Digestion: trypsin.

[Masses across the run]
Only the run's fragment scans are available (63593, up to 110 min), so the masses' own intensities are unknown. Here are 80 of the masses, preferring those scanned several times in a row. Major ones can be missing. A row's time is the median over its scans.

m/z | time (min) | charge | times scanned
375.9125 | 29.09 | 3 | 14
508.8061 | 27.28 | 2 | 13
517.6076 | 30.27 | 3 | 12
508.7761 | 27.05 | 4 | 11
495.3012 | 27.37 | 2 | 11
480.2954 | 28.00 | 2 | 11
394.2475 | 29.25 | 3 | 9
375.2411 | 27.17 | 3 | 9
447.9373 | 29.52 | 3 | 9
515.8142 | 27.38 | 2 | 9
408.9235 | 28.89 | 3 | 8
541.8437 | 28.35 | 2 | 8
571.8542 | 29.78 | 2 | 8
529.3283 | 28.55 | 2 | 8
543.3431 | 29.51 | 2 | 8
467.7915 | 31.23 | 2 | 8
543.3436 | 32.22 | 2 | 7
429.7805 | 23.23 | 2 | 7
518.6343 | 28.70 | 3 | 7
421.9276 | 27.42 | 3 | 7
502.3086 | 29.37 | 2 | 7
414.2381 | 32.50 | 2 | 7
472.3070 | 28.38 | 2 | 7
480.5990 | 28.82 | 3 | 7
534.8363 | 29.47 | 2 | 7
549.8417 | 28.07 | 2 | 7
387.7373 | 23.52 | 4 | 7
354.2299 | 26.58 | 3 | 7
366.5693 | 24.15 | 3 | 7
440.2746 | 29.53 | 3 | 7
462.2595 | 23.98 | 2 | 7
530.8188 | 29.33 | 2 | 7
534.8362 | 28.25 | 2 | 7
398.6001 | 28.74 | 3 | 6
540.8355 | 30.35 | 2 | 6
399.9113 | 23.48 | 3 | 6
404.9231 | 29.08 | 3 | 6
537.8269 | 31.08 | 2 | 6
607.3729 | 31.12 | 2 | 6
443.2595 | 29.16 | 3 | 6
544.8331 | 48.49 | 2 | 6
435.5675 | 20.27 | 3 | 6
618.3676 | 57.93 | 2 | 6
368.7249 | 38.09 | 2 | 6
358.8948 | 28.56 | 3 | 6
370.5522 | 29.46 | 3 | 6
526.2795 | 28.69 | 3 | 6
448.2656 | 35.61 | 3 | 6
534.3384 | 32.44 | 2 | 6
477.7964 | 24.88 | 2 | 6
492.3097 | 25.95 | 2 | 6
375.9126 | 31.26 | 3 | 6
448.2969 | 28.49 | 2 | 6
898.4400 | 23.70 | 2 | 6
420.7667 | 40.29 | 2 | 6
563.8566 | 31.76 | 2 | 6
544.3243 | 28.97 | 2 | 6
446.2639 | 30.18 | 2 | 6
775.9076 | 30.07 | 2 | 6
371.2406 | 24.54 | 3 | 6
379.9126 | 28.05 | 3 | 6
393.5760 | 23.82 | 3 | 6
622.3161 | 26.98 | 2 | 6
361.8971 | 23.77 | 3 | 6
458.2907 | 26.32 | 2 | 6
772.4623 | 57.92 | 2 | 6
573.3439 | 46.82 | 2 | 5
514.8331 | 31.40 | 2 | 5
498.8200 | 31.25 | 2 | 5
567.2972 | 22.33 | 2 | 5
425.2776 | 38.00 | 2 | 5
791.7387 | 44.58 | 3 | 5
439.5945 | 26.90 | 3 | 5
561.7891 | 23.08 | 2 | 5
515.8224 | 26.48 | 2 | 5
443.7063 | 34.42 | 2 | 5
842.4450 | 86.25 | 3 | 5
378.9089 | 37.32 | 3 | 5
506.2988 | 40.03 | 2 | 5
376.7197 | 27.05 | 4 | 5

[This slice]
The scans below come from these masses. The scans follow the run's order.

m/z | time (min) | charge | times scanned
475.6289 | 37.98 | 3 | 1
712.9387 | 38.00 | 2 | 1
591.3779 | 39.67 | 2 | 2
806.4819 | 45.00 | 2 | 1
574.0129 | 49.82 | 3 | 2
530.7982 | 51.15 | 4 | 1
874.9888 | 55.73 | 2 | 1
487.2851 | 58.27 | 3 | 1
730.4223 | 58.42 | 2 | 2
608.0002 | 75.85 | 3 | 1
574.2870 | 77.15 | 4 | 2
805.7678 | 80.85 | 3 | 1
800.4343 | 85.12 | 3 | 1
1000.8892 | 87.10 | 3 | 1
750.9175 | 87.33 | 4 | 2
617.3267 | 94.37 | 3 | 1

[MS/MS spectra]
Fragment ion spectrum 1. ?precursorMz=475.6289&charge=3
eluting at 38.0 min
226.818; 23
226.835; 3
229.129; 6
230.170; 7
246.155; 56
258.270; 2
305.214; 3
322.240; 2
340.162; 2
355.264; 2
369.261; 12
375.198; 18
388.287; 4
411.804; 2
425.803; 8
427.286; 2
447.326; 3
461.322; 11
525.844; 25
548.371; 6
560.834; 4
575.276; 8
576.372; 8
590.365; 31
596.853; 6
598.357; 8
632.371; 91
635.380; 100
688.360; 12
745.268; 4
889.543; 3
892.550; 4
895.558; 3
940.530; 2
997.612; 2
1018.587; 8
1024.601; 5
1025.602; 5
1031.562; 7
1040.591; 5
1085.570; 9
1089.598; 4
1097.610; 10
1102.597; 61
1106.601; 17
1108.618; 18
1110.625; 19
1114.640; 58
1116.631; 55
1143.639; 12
Possible identities:
1. [TMTpro]-K[TMTpro]IAEEAR (almost certain)
Assignments:
y2-17 229.129
y2 246.155
cleaved tag 305.214
b1(2+) 369.261
y3 375.198
b2(2+) 425.803
b3(2+) 461.322
b4(2+) 525.844
y5 575.276
b5(2+) 590.365
y6 688.360

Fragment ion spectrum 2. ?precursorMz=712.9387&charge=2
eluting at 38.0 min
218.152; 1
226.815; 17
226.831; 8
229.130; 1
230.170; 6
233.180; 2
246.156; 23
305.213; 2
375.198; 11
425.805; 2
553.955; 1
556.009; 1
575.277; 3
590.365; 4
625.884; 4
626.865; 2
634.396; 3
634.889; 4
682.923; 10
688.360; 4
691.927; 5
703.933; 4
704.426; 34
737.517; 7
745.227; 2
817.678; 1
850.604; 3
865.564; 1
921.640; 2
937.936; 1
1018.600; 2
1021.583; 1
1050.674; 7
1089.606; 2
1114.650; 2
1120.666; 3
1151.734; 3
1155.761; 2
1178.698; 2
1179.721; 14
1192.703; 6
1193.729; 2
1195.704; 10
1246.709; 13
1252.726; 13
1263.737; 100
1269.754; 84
The same neutral mass as scan 1, in a different charge state and at about the same time. Shared peaks include scan 1's b5(2+), y2, y3, y5 and y6.
Possible identities:
1. [TMTpro]-K[TMTpro]IAEEAR (almost certain)
Assignments:
y2-17 229.130
y2 246.156
cleaved tag 305.213
y3 375.198
y5 575.277
b5(2+) 590.365
b6(2+) 625.884
y6 688.360
precursor-18(2+) 703.933
precursor-17(2+) 704.426
b1 737.517
b2 850.604
b3 921.640
b4 1050.674
a5 1151.734
b5 1179.721

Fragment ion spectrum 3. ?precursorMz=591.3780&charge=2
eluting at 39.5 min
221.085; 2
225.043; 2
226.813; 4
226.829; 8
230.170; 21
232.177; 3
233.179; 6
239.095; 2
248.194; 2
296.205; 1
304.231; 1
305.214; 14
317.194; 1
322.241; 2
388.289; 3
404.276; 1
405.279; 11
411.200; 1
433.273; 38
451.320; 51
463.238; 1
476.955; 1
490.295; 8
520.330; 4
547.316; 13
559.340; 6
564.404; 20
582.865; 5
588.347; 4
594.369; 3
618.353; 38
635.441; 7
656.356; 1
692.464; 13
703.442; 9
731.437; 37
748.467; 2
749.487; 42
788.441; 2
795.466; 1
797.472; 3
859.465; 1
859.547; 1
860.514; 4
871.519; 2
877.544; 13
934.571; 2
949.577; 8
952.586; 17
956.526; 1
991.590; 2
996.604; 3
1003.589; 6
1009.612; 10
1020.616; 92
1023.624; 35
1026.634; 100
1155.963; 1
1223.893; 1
Possible identities:
1. [TMTpro]-AGGGALK[TMTpro] (highly likely)
Assignments:
cleaved tag 305.214
a2 405.279
b2 433.273
y1 451.320
b3 490.295
b4 547.316
y2 564.404
precursor-17(2+) 582.865
b5 618.353
y3 635.441
y4 692.464
a6 703.442
b6 731.437
y5 749.487

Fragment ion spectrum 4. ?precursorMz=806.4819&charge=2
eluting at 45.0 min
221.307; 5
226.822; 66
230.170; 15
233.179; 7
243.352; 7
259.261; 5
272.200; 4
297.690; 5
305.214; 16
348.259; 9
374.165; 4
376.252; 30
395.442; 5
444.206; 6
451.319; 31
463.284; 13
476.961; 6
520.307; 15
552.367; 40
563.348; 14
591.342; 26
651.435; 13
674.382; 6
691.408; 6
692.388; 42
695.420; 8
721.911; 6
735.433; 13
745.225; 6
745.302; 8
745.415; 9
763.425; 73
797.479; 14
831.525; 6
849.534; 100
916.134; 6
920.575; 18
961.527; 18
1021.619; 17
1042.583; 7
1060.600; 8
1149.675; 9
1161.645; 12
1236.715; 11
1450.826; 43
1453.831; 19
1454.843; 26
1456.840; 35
Possible identities:
1. [TMTpro]-ASGATAPTVTK[TMTpro] (almost certain)
Assignments:
cleaved tag 305.214
a1 348.259
b1 376.252
y1 451.319
b2 463.284
b3 520.307
y2 552.367
a4 563.348
b4 591.342
y3 651.435
b5-18 674.382
b5 692.388
a6 735.433
b6-18 745.415
b6 763.425
precursor-18(2+) 797.479
y5-18 831.525
y5 849.534
y6 920.575
b8 961.527
y7 1021.619
b9-18 1042.583
b9 1060.600
y9 1149.675
b10 1161.645
y10 1236.715

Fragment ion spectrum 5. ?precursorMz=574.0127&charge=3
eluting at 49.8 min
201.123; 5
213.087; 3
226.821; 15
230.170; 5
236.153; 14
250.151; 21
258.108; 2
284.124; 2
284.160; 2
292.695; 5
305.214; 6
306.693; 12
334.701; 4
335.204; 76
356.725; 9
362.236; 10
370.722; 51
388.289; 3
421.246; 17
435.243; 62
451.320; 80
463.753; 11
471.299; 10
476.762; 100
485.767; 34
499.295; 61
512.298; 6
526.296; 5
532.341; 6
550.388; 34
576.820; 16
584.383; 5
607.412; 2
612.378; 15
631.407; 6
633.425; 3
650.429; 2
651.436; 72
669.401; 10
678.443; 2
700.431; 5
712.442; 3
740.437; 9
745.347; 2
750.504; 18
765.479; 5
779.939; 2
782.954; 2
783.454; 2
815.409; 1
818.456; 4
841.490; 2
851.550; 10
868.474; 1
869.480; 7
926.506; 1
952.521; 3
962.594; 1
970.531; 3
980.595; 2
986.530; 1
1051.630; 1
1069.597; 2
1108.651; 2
Possible identities:
1. [TMTpro]-GHLGAETVTVK[TMTpro] (almost certain)
Assignments:
internal TV 201.123
b2(2+) 250.151
internal GAE 258.108
cleaved tag 305.214
b3(2+) 306.693
b4(2+) 335.204
b1 362.236
b5(2+) 370.722
b6(2+) 435.243
y1 451.320
a2 471.299
b7-18(2+) 476.762
b7(2+) 485.767
b2 499.295
b8-18(2+) 526.296
y2 550.388
b9-18(2+) 576.820
a3 584.383
b3 612.378
y3-18 633.425
y3 651.436
b4 669.401
a5 712.442
b5 740.437
y4 750.504
a6 841.490
y5 851.550
b6 869.480
b7-18 952.521
b7 970.531
y6 980.595
y7 1051.630
b8 1069.597
y8 1108.651

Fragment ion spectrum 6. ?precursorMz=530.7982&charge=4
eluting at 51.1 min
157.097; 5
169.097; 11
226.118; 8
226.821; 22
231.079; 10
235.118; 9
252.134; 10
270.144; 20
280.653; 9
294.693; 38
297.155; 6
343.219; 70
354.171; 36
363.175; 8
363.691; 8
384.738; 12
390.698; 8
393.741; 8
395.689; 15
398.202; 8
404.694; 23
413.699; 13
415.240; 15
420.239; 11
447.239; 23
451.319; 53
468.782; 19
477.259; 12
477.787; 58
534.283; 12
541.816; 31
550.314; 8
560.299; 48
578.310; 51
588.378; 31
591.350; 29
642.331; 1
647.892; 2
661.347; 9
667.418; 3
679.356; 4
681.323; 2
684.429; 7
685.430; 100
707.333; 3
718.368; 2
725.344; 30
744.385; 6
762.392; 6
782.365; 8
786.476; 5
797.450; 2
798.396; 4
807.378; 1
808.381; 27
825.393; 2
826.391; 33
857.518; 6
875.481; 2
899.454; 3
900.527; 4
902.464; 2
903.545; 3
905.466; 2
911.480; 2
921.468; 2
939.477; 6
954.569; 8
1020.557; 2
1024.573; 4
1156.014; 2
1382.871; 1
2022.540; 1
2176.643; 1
Possible identities:
1. [TMTpro]-DGTM[Oxidation]TLVGAPATPHK[TMTpro] (almost certain)
Assignments:
internal VG 157.097
internal AP 169.097
internal GAP 226.118
internal PH 235.118
internal PAT-18 252.134
internal PAT 270.144
y2(2+) 294.693
internal GAPA 297.155
y3(2+) 343.219
y4-18(2+) 384.738
y4(2+) 393.741
b1 420.239
y1 451.319
y6-18(2+) 468.782
b2 477.259
y6(2+) 477.787
y8(2+) 541.816
a3 550.314
b3-18 560.299
b3 578.310
y2 588.378
y9(2+) 591.350
y10(2+) 647.892
b4-64 661.347
y3-18 667.418
y3 685.430
b4-18 707.333
b4 725.344
b5-64 762.392
y4 786.476
a5 798.396
b5-18 808.381
b5 826.391
y5 857.518
b6-64 875.481
a6 911.480
b6-18 921.468
b6 939.477
y6 954.569

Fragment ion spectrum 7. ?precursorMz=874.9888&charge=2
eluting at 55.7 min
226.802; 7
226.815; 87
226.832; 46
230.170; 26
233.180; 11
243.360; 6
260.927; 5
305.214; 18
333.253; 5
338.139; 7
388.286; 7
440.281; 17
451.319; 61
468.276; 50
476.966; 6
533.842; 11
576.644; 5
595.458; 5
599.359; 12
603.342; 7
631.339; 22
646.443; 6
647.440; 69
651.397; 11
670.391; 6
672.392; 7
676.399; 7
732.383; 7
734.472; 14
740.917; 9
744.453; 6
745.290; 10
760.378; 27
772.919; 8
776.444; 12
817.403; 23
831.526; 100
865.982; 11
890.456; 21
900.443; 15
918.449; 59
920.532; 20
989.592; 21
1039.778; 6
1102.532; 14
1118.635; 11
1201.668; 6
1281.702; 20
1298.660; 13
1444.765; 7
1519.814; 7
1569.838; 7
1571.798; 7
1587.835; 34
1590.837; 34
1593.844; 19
Possible identities:
1. [TMTpro]-YYQ[Deamidated]GTPSPVK[TMTpro] (almost certain)
Assignments:
cleaved tag 305.214
a1 440.281
y1 451.319
b1 468.276
a2 603.342
b2 631.339
y3 647.440
a3 732.383
y4 734.472
b3 760.378
b4 817.403
y5 831.526
precursor-18(2+) 865.982
a5 890.456
b5-18 900.443
b5 918.449
y7 989.592
b7 1102.532
y8 1118.635
y9 1281.702
b9 1298.660

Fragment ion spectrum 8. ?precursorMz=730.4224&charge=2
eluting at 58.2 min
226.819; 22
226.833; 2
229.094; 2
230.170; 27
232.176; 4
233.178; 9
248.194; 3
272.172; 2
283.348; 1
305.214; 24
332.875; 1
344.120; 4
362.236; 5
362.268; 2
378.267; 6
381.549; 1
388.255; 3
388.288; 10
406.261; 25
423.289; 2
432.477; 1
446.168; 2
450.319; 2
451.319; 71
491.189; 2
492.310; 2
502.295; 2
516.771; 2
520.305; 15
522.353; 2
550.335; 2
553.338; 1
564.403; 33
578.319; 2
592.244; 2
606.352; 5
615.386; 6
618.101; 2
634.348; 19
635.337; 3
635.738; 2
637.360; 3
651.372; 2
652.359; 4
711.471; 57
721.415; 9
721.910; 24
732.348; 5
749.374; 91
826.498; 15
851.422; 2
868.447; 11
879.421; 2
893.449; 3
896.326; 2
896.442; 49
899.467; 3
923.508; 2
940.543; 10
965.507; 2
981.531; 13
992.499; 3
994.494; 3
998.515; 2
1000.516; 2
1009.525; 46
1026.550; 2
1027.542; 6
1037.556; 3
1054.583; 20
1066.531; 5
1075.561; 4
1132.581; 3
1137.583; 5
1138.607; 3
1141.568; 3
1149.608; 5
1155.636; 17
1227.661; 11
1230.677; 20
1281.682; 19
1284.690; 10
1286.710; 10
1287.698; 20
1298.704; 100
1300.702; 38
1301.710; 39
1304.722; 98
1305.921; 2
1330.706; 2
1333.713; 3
Possible identities:
1. [TMTpro]-TNNDFLK[TMTpro] (almost certain)
Assignments:
internal NN 229.094
cleaved tag 305.214
internal NND 344.120
a1 378.267
b1 406.261
y1 451.319
internal NNDF 491.189
a2 492.310
b2-18 502.295
b2 520.305
y2 564.403
a3 606.352
b3 634.348
y3 711.471
precursor-18(2+) 721.415
precursor-17(2+) 721.910
b4-17 732.348
b4 749.374
y4 826.498
a5 868.447
b5-17 879.421
b5 896.442
y5-17 923.508
y5 940.543
a6 981.531
b6-17 992.499
b6 1009.525
y6-17 1037.556
y6 1054.583

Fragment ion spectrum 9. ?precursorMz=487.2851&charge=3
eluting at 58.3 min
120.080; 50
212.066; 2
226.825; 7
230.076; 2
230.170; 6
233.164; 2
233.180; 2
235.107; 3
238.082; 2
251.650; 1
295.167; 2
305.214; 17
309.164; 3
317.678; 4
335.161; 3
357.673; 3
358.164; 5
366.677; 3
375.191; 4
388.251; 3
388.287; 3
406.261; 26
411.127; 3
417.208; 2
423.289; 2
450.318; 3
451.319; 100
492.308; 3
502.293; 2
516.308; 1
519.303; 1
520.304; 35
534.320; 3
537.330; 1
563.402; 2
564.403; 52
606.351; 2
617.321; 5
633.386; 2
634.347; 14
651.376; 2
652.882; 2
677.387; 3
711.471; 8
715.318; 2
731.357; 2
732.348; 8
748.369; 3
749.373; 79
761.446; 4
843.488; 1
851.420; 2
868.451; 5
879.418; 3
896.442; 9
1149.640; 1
Same neutral mass as scan 8, in a different charge state and at about the same time. Recurring here: that scan's b1, b2, b3, b4, b5, y1, y2 and y3.
Possible identities:
1. [TMTpro]-TNNDFLK[TMTpro] (almost certain)
Assignments:
imm. F 120.080
internal ND 230.076
cleaved tag 305.214
b1 406.261
y1 451.319
a2 492.308
b2-18 502.293
b2 520.304
y2 564.403
a3 606.351
b3-17 617.321
b3 634.347
y3 711.471
b4-18 731.357
b4-17 732.348
b4 749.373
a5 868.451
b5-17 879.418
b5 896.442

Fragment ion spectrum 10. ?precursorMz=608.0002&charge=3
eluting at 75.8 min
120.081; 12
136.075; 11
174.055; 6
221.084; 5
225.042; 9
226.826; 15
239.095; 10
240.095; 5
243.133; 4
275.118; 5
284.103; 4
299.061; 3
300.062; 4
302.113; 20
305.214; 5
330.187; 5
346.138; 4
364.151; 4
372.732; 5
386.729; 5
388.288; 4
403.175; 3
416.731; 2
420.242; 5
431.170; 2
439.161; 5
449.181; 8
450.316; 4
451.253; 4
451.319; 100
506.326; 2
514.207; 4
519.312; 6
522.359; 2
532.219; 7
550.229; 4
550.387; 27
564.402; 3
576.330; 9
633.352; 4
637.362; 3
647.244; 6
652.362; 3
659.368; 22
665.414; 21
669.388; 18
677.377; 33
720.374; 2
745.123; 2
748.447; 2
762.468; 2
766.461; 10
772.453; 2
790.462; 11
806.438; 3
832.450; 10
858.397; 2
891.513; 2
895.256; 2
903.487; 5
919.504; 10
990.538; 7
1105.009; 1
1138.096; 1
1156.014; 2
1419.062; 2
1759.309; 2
Possible identities:
1. [TMTpro]-DVGTLEAYW[Dioxidation]K[TMTpro] (highly likely)
Assignments:
imm. Y 136.075
internal LE 243.133
cleaved tag 305.214
internal EAY-18 346.138
internal EAY 364.151
y3(2+) 416.731
b1 420.242
y1 451.319
b2 519.312
b3 576.330
y2-17 652.362
b4-18 659.368
y2 669.388
b4 677.377
a5 762.468
b5-18 772.453
b5 790.462
y3 832.450
a6 891.513
y4 903.487
b6 919.504
b7 990.538

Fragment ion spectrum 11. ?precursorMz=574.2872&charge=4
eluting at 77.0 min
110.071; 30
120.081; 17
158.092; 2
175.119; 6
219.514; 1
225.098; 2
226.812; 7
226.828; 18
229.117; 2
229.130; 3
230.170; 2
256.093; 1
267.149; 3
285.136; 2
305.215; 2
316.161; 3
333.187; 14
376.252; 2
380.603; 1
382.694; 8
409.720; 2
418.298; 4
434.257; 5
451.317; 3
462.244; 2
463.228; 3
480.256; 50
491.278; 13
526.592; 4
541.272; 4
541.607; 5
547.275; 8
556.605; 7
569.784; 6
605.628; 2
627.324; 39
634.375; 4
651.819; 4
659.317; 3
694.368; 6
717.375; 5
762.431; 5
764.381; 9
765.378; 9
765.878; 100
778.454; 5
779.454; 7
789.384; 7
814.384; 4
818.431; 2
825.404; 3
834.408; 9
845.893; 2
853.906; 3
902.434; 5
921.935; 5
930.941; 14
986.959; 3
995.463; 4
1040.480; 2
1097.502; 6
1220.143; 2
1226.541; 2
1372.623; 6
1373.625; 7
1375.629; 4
Possible identities:
1. [TMTpro]-EGPEGWREGLDHFFSAR (almost certain)
Assignments:
imm. H 110.071
imm. F 120.081
y1-17 158.092
y1 175.119
internal LD 229.117
y2-17 229.130
internal HF 285.136
cleaved tag 305.215
y3-17 316.161
y3 333.187
y6(2+) 382.694
b1 434.257
y4-18 462.244
y4-17 463.228
y4 480.256
b2 491.278
y13(3+) 526.592
b12(3+) 556.605
precursor-18(4+) 569.784
b13(3+) 605.628
y5 627.324
b9(2+) 651.819
y11-17(2+) 659.317
b4 717.375
y6 764.381
precursor(3+) 765.378
b11(2+) 765.878
y13(2+) 789.384
b12-18(2+) 825.404
b12(2+) 834.408
y14(2+) 853.906
y15(2+) 902.434
y16-18(2+) 921.935
y16(2+) 930.941

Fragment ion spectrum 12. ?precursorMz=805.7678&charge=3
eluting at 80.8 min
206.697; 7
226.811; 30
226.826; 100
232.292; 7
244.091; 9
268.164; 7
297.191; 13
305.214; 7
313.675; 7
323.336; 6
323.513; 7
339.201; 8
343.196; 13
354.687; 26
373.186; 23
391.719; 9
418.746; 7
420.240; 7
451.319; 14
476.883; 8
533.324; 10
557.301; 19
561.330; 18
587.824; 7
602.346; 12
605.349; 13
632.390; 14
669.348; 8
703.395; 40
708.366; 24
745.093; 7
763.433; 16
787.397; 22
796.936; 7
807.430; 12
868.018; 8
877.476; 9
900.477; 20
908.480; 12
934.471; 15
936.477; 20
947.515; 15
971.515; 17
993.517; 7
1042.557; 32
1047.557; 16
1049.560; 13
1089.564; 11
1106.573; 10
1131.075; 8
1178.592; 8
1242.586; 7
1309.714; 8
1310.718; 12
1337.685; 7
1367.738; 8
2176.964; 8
Possible identities:
1. [TMTpro]-GQAM[Oxidation]VEIGPGLAALTEPVGER (almost certain)
Assignments:
internal IGP 268.164
cleaved tag 305.214
internal PGLA 339.201
y5 557.301
b3 561.330
b4 708.366
y7 787.397
b5 807.430
y8 900.477
a6 908.480
b6 936.477
y9 971.515
y10 1042.557
b7 1049.560
b8-17 1089.564
b8 1106.573
y13 1309.714
y13 M+1 1310.718

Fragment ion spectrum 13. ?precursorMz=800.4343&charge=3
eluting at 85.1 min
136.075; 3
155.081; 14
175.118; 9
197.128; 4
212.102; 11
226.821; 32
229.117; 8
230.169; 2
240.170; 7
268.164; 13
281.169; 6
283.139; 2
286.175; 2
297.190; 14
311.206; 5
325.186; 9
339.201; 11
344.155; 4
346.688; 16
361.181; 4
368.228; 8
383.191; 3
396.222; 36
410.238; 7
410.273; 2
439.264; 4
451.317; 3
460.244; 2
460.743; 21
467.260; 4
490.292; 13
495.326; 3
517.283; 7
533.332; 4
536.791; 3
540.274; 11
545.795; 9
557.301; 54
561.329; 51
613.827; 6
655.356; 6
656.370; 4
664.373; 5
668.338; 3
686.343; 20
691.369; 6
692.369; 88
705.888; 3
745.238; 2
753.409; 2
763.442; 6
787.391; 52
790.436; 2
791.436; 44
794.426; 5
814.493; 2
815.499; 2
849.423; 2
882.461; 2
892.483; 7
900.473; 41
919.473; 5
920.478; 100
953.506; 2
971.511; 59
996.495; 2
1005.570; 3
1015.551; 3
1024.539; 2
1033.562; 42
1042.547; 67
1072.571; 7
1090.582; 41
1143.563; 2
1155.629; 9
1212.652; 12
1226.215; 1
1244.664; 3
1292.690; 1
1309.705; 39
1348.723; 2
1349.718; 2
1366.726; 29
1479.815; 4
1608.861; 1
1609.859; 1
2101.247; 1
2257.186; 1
Relative to scan 12, this peptide measures about 16.00 Da lighter. The peaks in common include that scan's b3, y5, y7, y8, y9, y10 and y13. Moved by the same mass: that scan's b4 to 692.369, b5 to 791.436, b6 to 920.478, b7 to 1033.562, b8 to 1090.582.
Possible identities:
1. [TMTpro]-GQAMVEIGPGLAALTEPVGER (almost certain)
Assignments:
internal GP 155.081
y1 175.118
internal PV 197.128
internal GPG 212.102
internal VE 229.117
internal IGP 268.164
internal ALT 286.175
internal IGPG 325.186
internal PGLA 339.201
y3-17 344.155
y3 361.181
internal EPVG 383.191
internal PGLAA 410.238
y4 460.244
b2 490.292
a3 533.332
y5-17 540.274
y5 557.301
b3 561.329
y13(2+) 655.356
a4 664.373
y6-18 668.338
y6 686.343
b4 692.369
a5 763.442
y7 787.391
b5 791.436
precursor-18(3+) 794.426
y8-18 882.461
a6 892.483
y8 900.473
b6 920.478
y9-18 953.506
y9 971.511
a7 1005.570
b7-18 1015.551
y10-18 1024.539
b7 1033.562
y10 1042.547
b8-18 1072.571
b8 1090.582
y11 1155.629
y12 1212.652
b10 1244.664
y13 1309.705
y14-18 1348.723
y14-18 M+1 1349.718
y14 1366.726
y15 1479.815
y16 1608.861
y16 M+1 1609.859

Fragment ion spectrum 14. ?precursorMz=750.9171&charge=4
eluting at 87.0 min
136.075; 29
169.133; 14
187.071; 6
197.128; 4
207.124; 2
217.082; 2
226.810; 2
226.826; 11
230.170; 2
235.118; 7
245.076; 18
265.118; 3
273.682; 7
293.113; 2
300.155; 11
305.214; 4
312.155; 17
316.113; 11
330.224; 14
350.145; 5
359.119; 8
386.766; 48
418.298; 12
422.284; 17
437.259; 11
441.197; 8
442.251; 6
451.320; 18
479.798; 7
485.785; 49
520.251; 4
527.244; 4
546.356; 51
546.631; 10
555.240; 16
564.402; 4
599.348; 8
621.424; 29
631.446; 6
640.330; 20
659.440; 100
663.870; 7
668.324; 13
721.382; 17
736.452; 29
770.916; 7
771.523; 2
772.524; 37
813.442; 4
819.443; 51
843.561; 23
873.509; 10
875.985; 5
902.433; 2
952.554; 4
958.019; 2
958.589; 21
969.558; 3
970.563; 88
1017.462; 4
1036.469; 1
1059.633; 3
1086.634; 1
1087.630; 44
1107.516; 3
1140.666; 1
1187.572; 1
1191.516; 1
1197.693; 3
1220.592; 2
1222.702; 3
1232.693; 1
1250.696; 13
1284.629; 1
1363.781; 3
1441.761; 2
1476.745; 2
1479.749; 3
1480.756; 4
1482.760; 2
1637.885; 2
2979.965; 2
Possible identities:
1. [TMTpro]-LQILADEYLPVDEGGIPHDGLK[TMTpro] (almost certain)
Assignments:
imm. Y 136.075
internal PV-28 169.133
internal AD 187.071
internal PV 197.128
internal PH-28 207.124
internal DE-28 217.082
internal PH 235.118
internal DE 245.076
internal EY-28 265.118
internal EY 293.113
internal LAD 300.155
cleaved tag 305.214
internal PVD 312.155
internal ADE 316.113
internal PHD 350.145
internal DEGG 359.119
b1 418.298
y5(2+) 437.259
internal PVDE 441.197
y1 451.320
y6(2+) 485.785
internal PHDGL 520.251
b2 546.356
y13(3+) 546.631
internal PVDEGG 555.240
y2 564.402
y9(2+) 599.348
y3 621.424
a3 631.446
b3 659.440
y10(2+) 663.870
y11(2+) 721.382
y4 736.452
y12(2+) 770.916
b4 772.524
y13(2+) 819.443
b5 843.561
y5 873.509
y14(2+) 875.985
y6-18 952.554
b6 958.589
y6 970.563
a7 1059.633
b7 1087.630
y8 1140.666
y9 1197.693
a8 1222.702
b8-18 1232.693
b8 1250.696
b9 1363.781
y11 1441.761
y13 1637.885

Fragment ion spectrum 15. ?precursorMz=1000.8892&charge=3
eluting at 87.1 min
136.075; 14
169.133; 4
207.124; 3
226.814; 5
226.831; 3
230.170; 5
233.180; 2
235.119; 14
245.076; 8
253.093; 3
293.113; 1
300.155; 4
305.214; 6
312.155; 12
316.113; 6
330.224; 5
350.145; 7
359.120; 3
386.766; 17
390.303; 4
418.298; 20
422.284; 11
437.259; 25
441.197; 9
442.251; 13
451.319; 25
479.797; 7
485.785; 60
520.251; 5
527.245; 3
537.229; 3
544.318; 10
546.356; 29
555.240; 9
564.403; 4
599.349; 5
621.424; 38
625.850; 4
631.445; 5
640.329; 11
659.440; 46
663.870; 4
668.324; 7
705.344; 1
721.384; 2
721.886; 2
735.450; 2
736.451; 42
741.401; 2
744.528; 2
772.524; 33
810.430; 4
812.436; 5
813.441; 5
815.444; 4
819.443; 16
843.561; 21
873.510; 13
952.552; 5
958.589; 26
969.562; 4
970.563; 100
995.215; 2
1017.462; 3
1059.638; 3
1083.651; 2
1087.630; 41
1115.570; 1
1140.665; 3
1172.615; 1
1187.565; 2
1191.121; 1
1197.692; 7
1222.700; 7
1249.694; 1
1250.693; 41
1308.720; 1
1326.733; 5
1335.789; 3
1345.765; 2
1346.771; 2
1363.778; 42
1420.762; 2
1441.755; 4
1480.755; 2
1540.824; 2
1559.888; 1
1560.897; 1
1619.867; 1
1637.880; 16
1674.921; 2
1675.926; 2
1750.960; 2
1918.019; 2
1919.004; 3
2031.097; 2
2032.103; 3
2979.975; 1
The same neutral mass as scan 14, in a different charge state and at about the same time. The peaks in common include scan 14's y8, y9, y9(2+), y10(2+), y11, y11(2+), y13 and y13(2+).
Possible identities:
1. [TMTpro]-LQILADEYLPVDEGGIPHDGLK[TMTpro] (almost certain)
Assignments:
imm. Y 136.075
internal PH-28 207.124
internal PH 235.119
internal DE 245.076
internal HD 253.093
internal EY 293.113
internal LAD 300.155
cleaved tag 305.214
internal PVD 312.155
internal ADE 316.113
internal PHD 350.145
internal DEGG 359.120
a1 390.303
b1 418.298
y5(2+) 437.259
internal PVDE 441.197
y1 451.319
y6(2+) 485.785
internal PHDGL 520.251
b2 546.356
internal PVDEGG 555.240
y2 564.403
y9(2+) 599.349
y3 621.424
a3 631.445
b3 659.440
y10(2+) 663.870
y11(2+) 721.384
y11(2+) M+1 721.886
y4 736.451
a4 744.528
b4 772.524
y13(2+) 819.443
b5 843.561
y5 873.510
y6-18 952.552
b6 958.589
y6 970.563
precursor-17(3+) 995.215
a7 1059.638
y7 1083.651
b7 1087.630
y8 1140.665
y9 1197.692
a8 1222.700
b8 1250.693
y10-18 1308.720
y10 1326.733
a9 1335.789
b9-18 1345.765
b9-18 M+1 1346.771
b9 1363.778
y11 1441.755
y12 1540.824
b11 1559.888
b11 M+1 1560.897
y13-18 1619.867
y13 1637.880
b12 1674.921
b12 M+1 1675.926
y14 1750.960
b15 1918.019
b16 2031.097
b16 M+1 2032.103

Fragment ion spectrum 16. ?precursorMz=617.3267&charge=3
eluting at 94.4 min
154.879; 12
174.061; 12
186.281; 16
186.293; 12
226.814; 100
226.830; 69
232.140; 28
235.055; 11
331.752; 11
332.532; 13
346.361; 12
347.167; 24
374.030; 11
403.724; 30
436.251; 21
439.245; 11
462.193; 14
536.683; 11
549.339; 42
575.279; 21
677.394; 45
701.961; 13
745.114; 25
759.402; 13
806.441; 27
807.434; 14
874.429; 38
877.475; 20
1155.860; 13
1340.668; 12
Possible identities:
1. [TMTpro]-MLQEAVDALLDN[Deamidated]GR (almost certain)
Assignments:
y2 232.140
y3 347.167
b1 436.251
y4 462.193
b2 549.339
y5 575.279
b3 677.394
y7 759.402
b4 806.441
y8 874.429
b5 877.475

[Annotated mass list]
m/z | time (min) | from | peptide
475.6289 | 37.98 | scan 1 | [TMTpro]-K[TMTpro]IAEEAR
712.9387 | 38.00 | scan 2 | [TMTpro]-K[TMTpro]IAEEAR
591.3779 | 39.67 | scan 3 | [TMTpro]-AGGGALK[TMTpro]
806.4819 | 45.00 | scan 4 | [TMTpro]-ASGATAPTVTK[TMTpro]
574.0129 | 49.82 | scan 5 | [TMTpro]-GHLGAETVTVK[TMTpro]
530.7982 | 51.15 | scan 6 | [TMTpro]-DGTM[Oxidation]TLVGAPATPHK[TMTpro]
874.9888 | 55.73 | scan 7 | [TMTpro]-YYQ[Deamidated]GTPSPVK[TMTpro]
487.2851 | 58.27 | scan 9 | [TMTpro]-TNNDFLK[TMTpro]
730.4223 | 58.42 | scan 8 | [TMTpro]-TNNDFLK[TMTpro]
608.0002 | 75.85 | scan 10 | [TMTpro]-DVGTLEAYW[Dioxidation]K[TMTpro]
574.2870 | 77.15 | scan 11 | [TMTpro]-EGPEGWREGLDHFFSAR
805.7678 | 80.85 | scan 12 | [TMTpro]-GQAM[Oxidation]VEIGPGLAALTEPVGER
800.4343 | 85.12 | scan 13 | [TMTpro]-GQAMVEIGPGLAALTEPVGER
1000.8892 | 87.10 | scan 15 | [TMTpro]-LQILADEYLPVDEGGIPHDGLK[TMTpro]
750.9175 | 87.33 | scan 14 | [TMTpro]-LQILADEYLPVDEGGIPHDGLK[TMTpro]
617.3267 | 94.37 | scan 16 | [TMTpro]-MLQEAVDALLDN[Deamidated]GR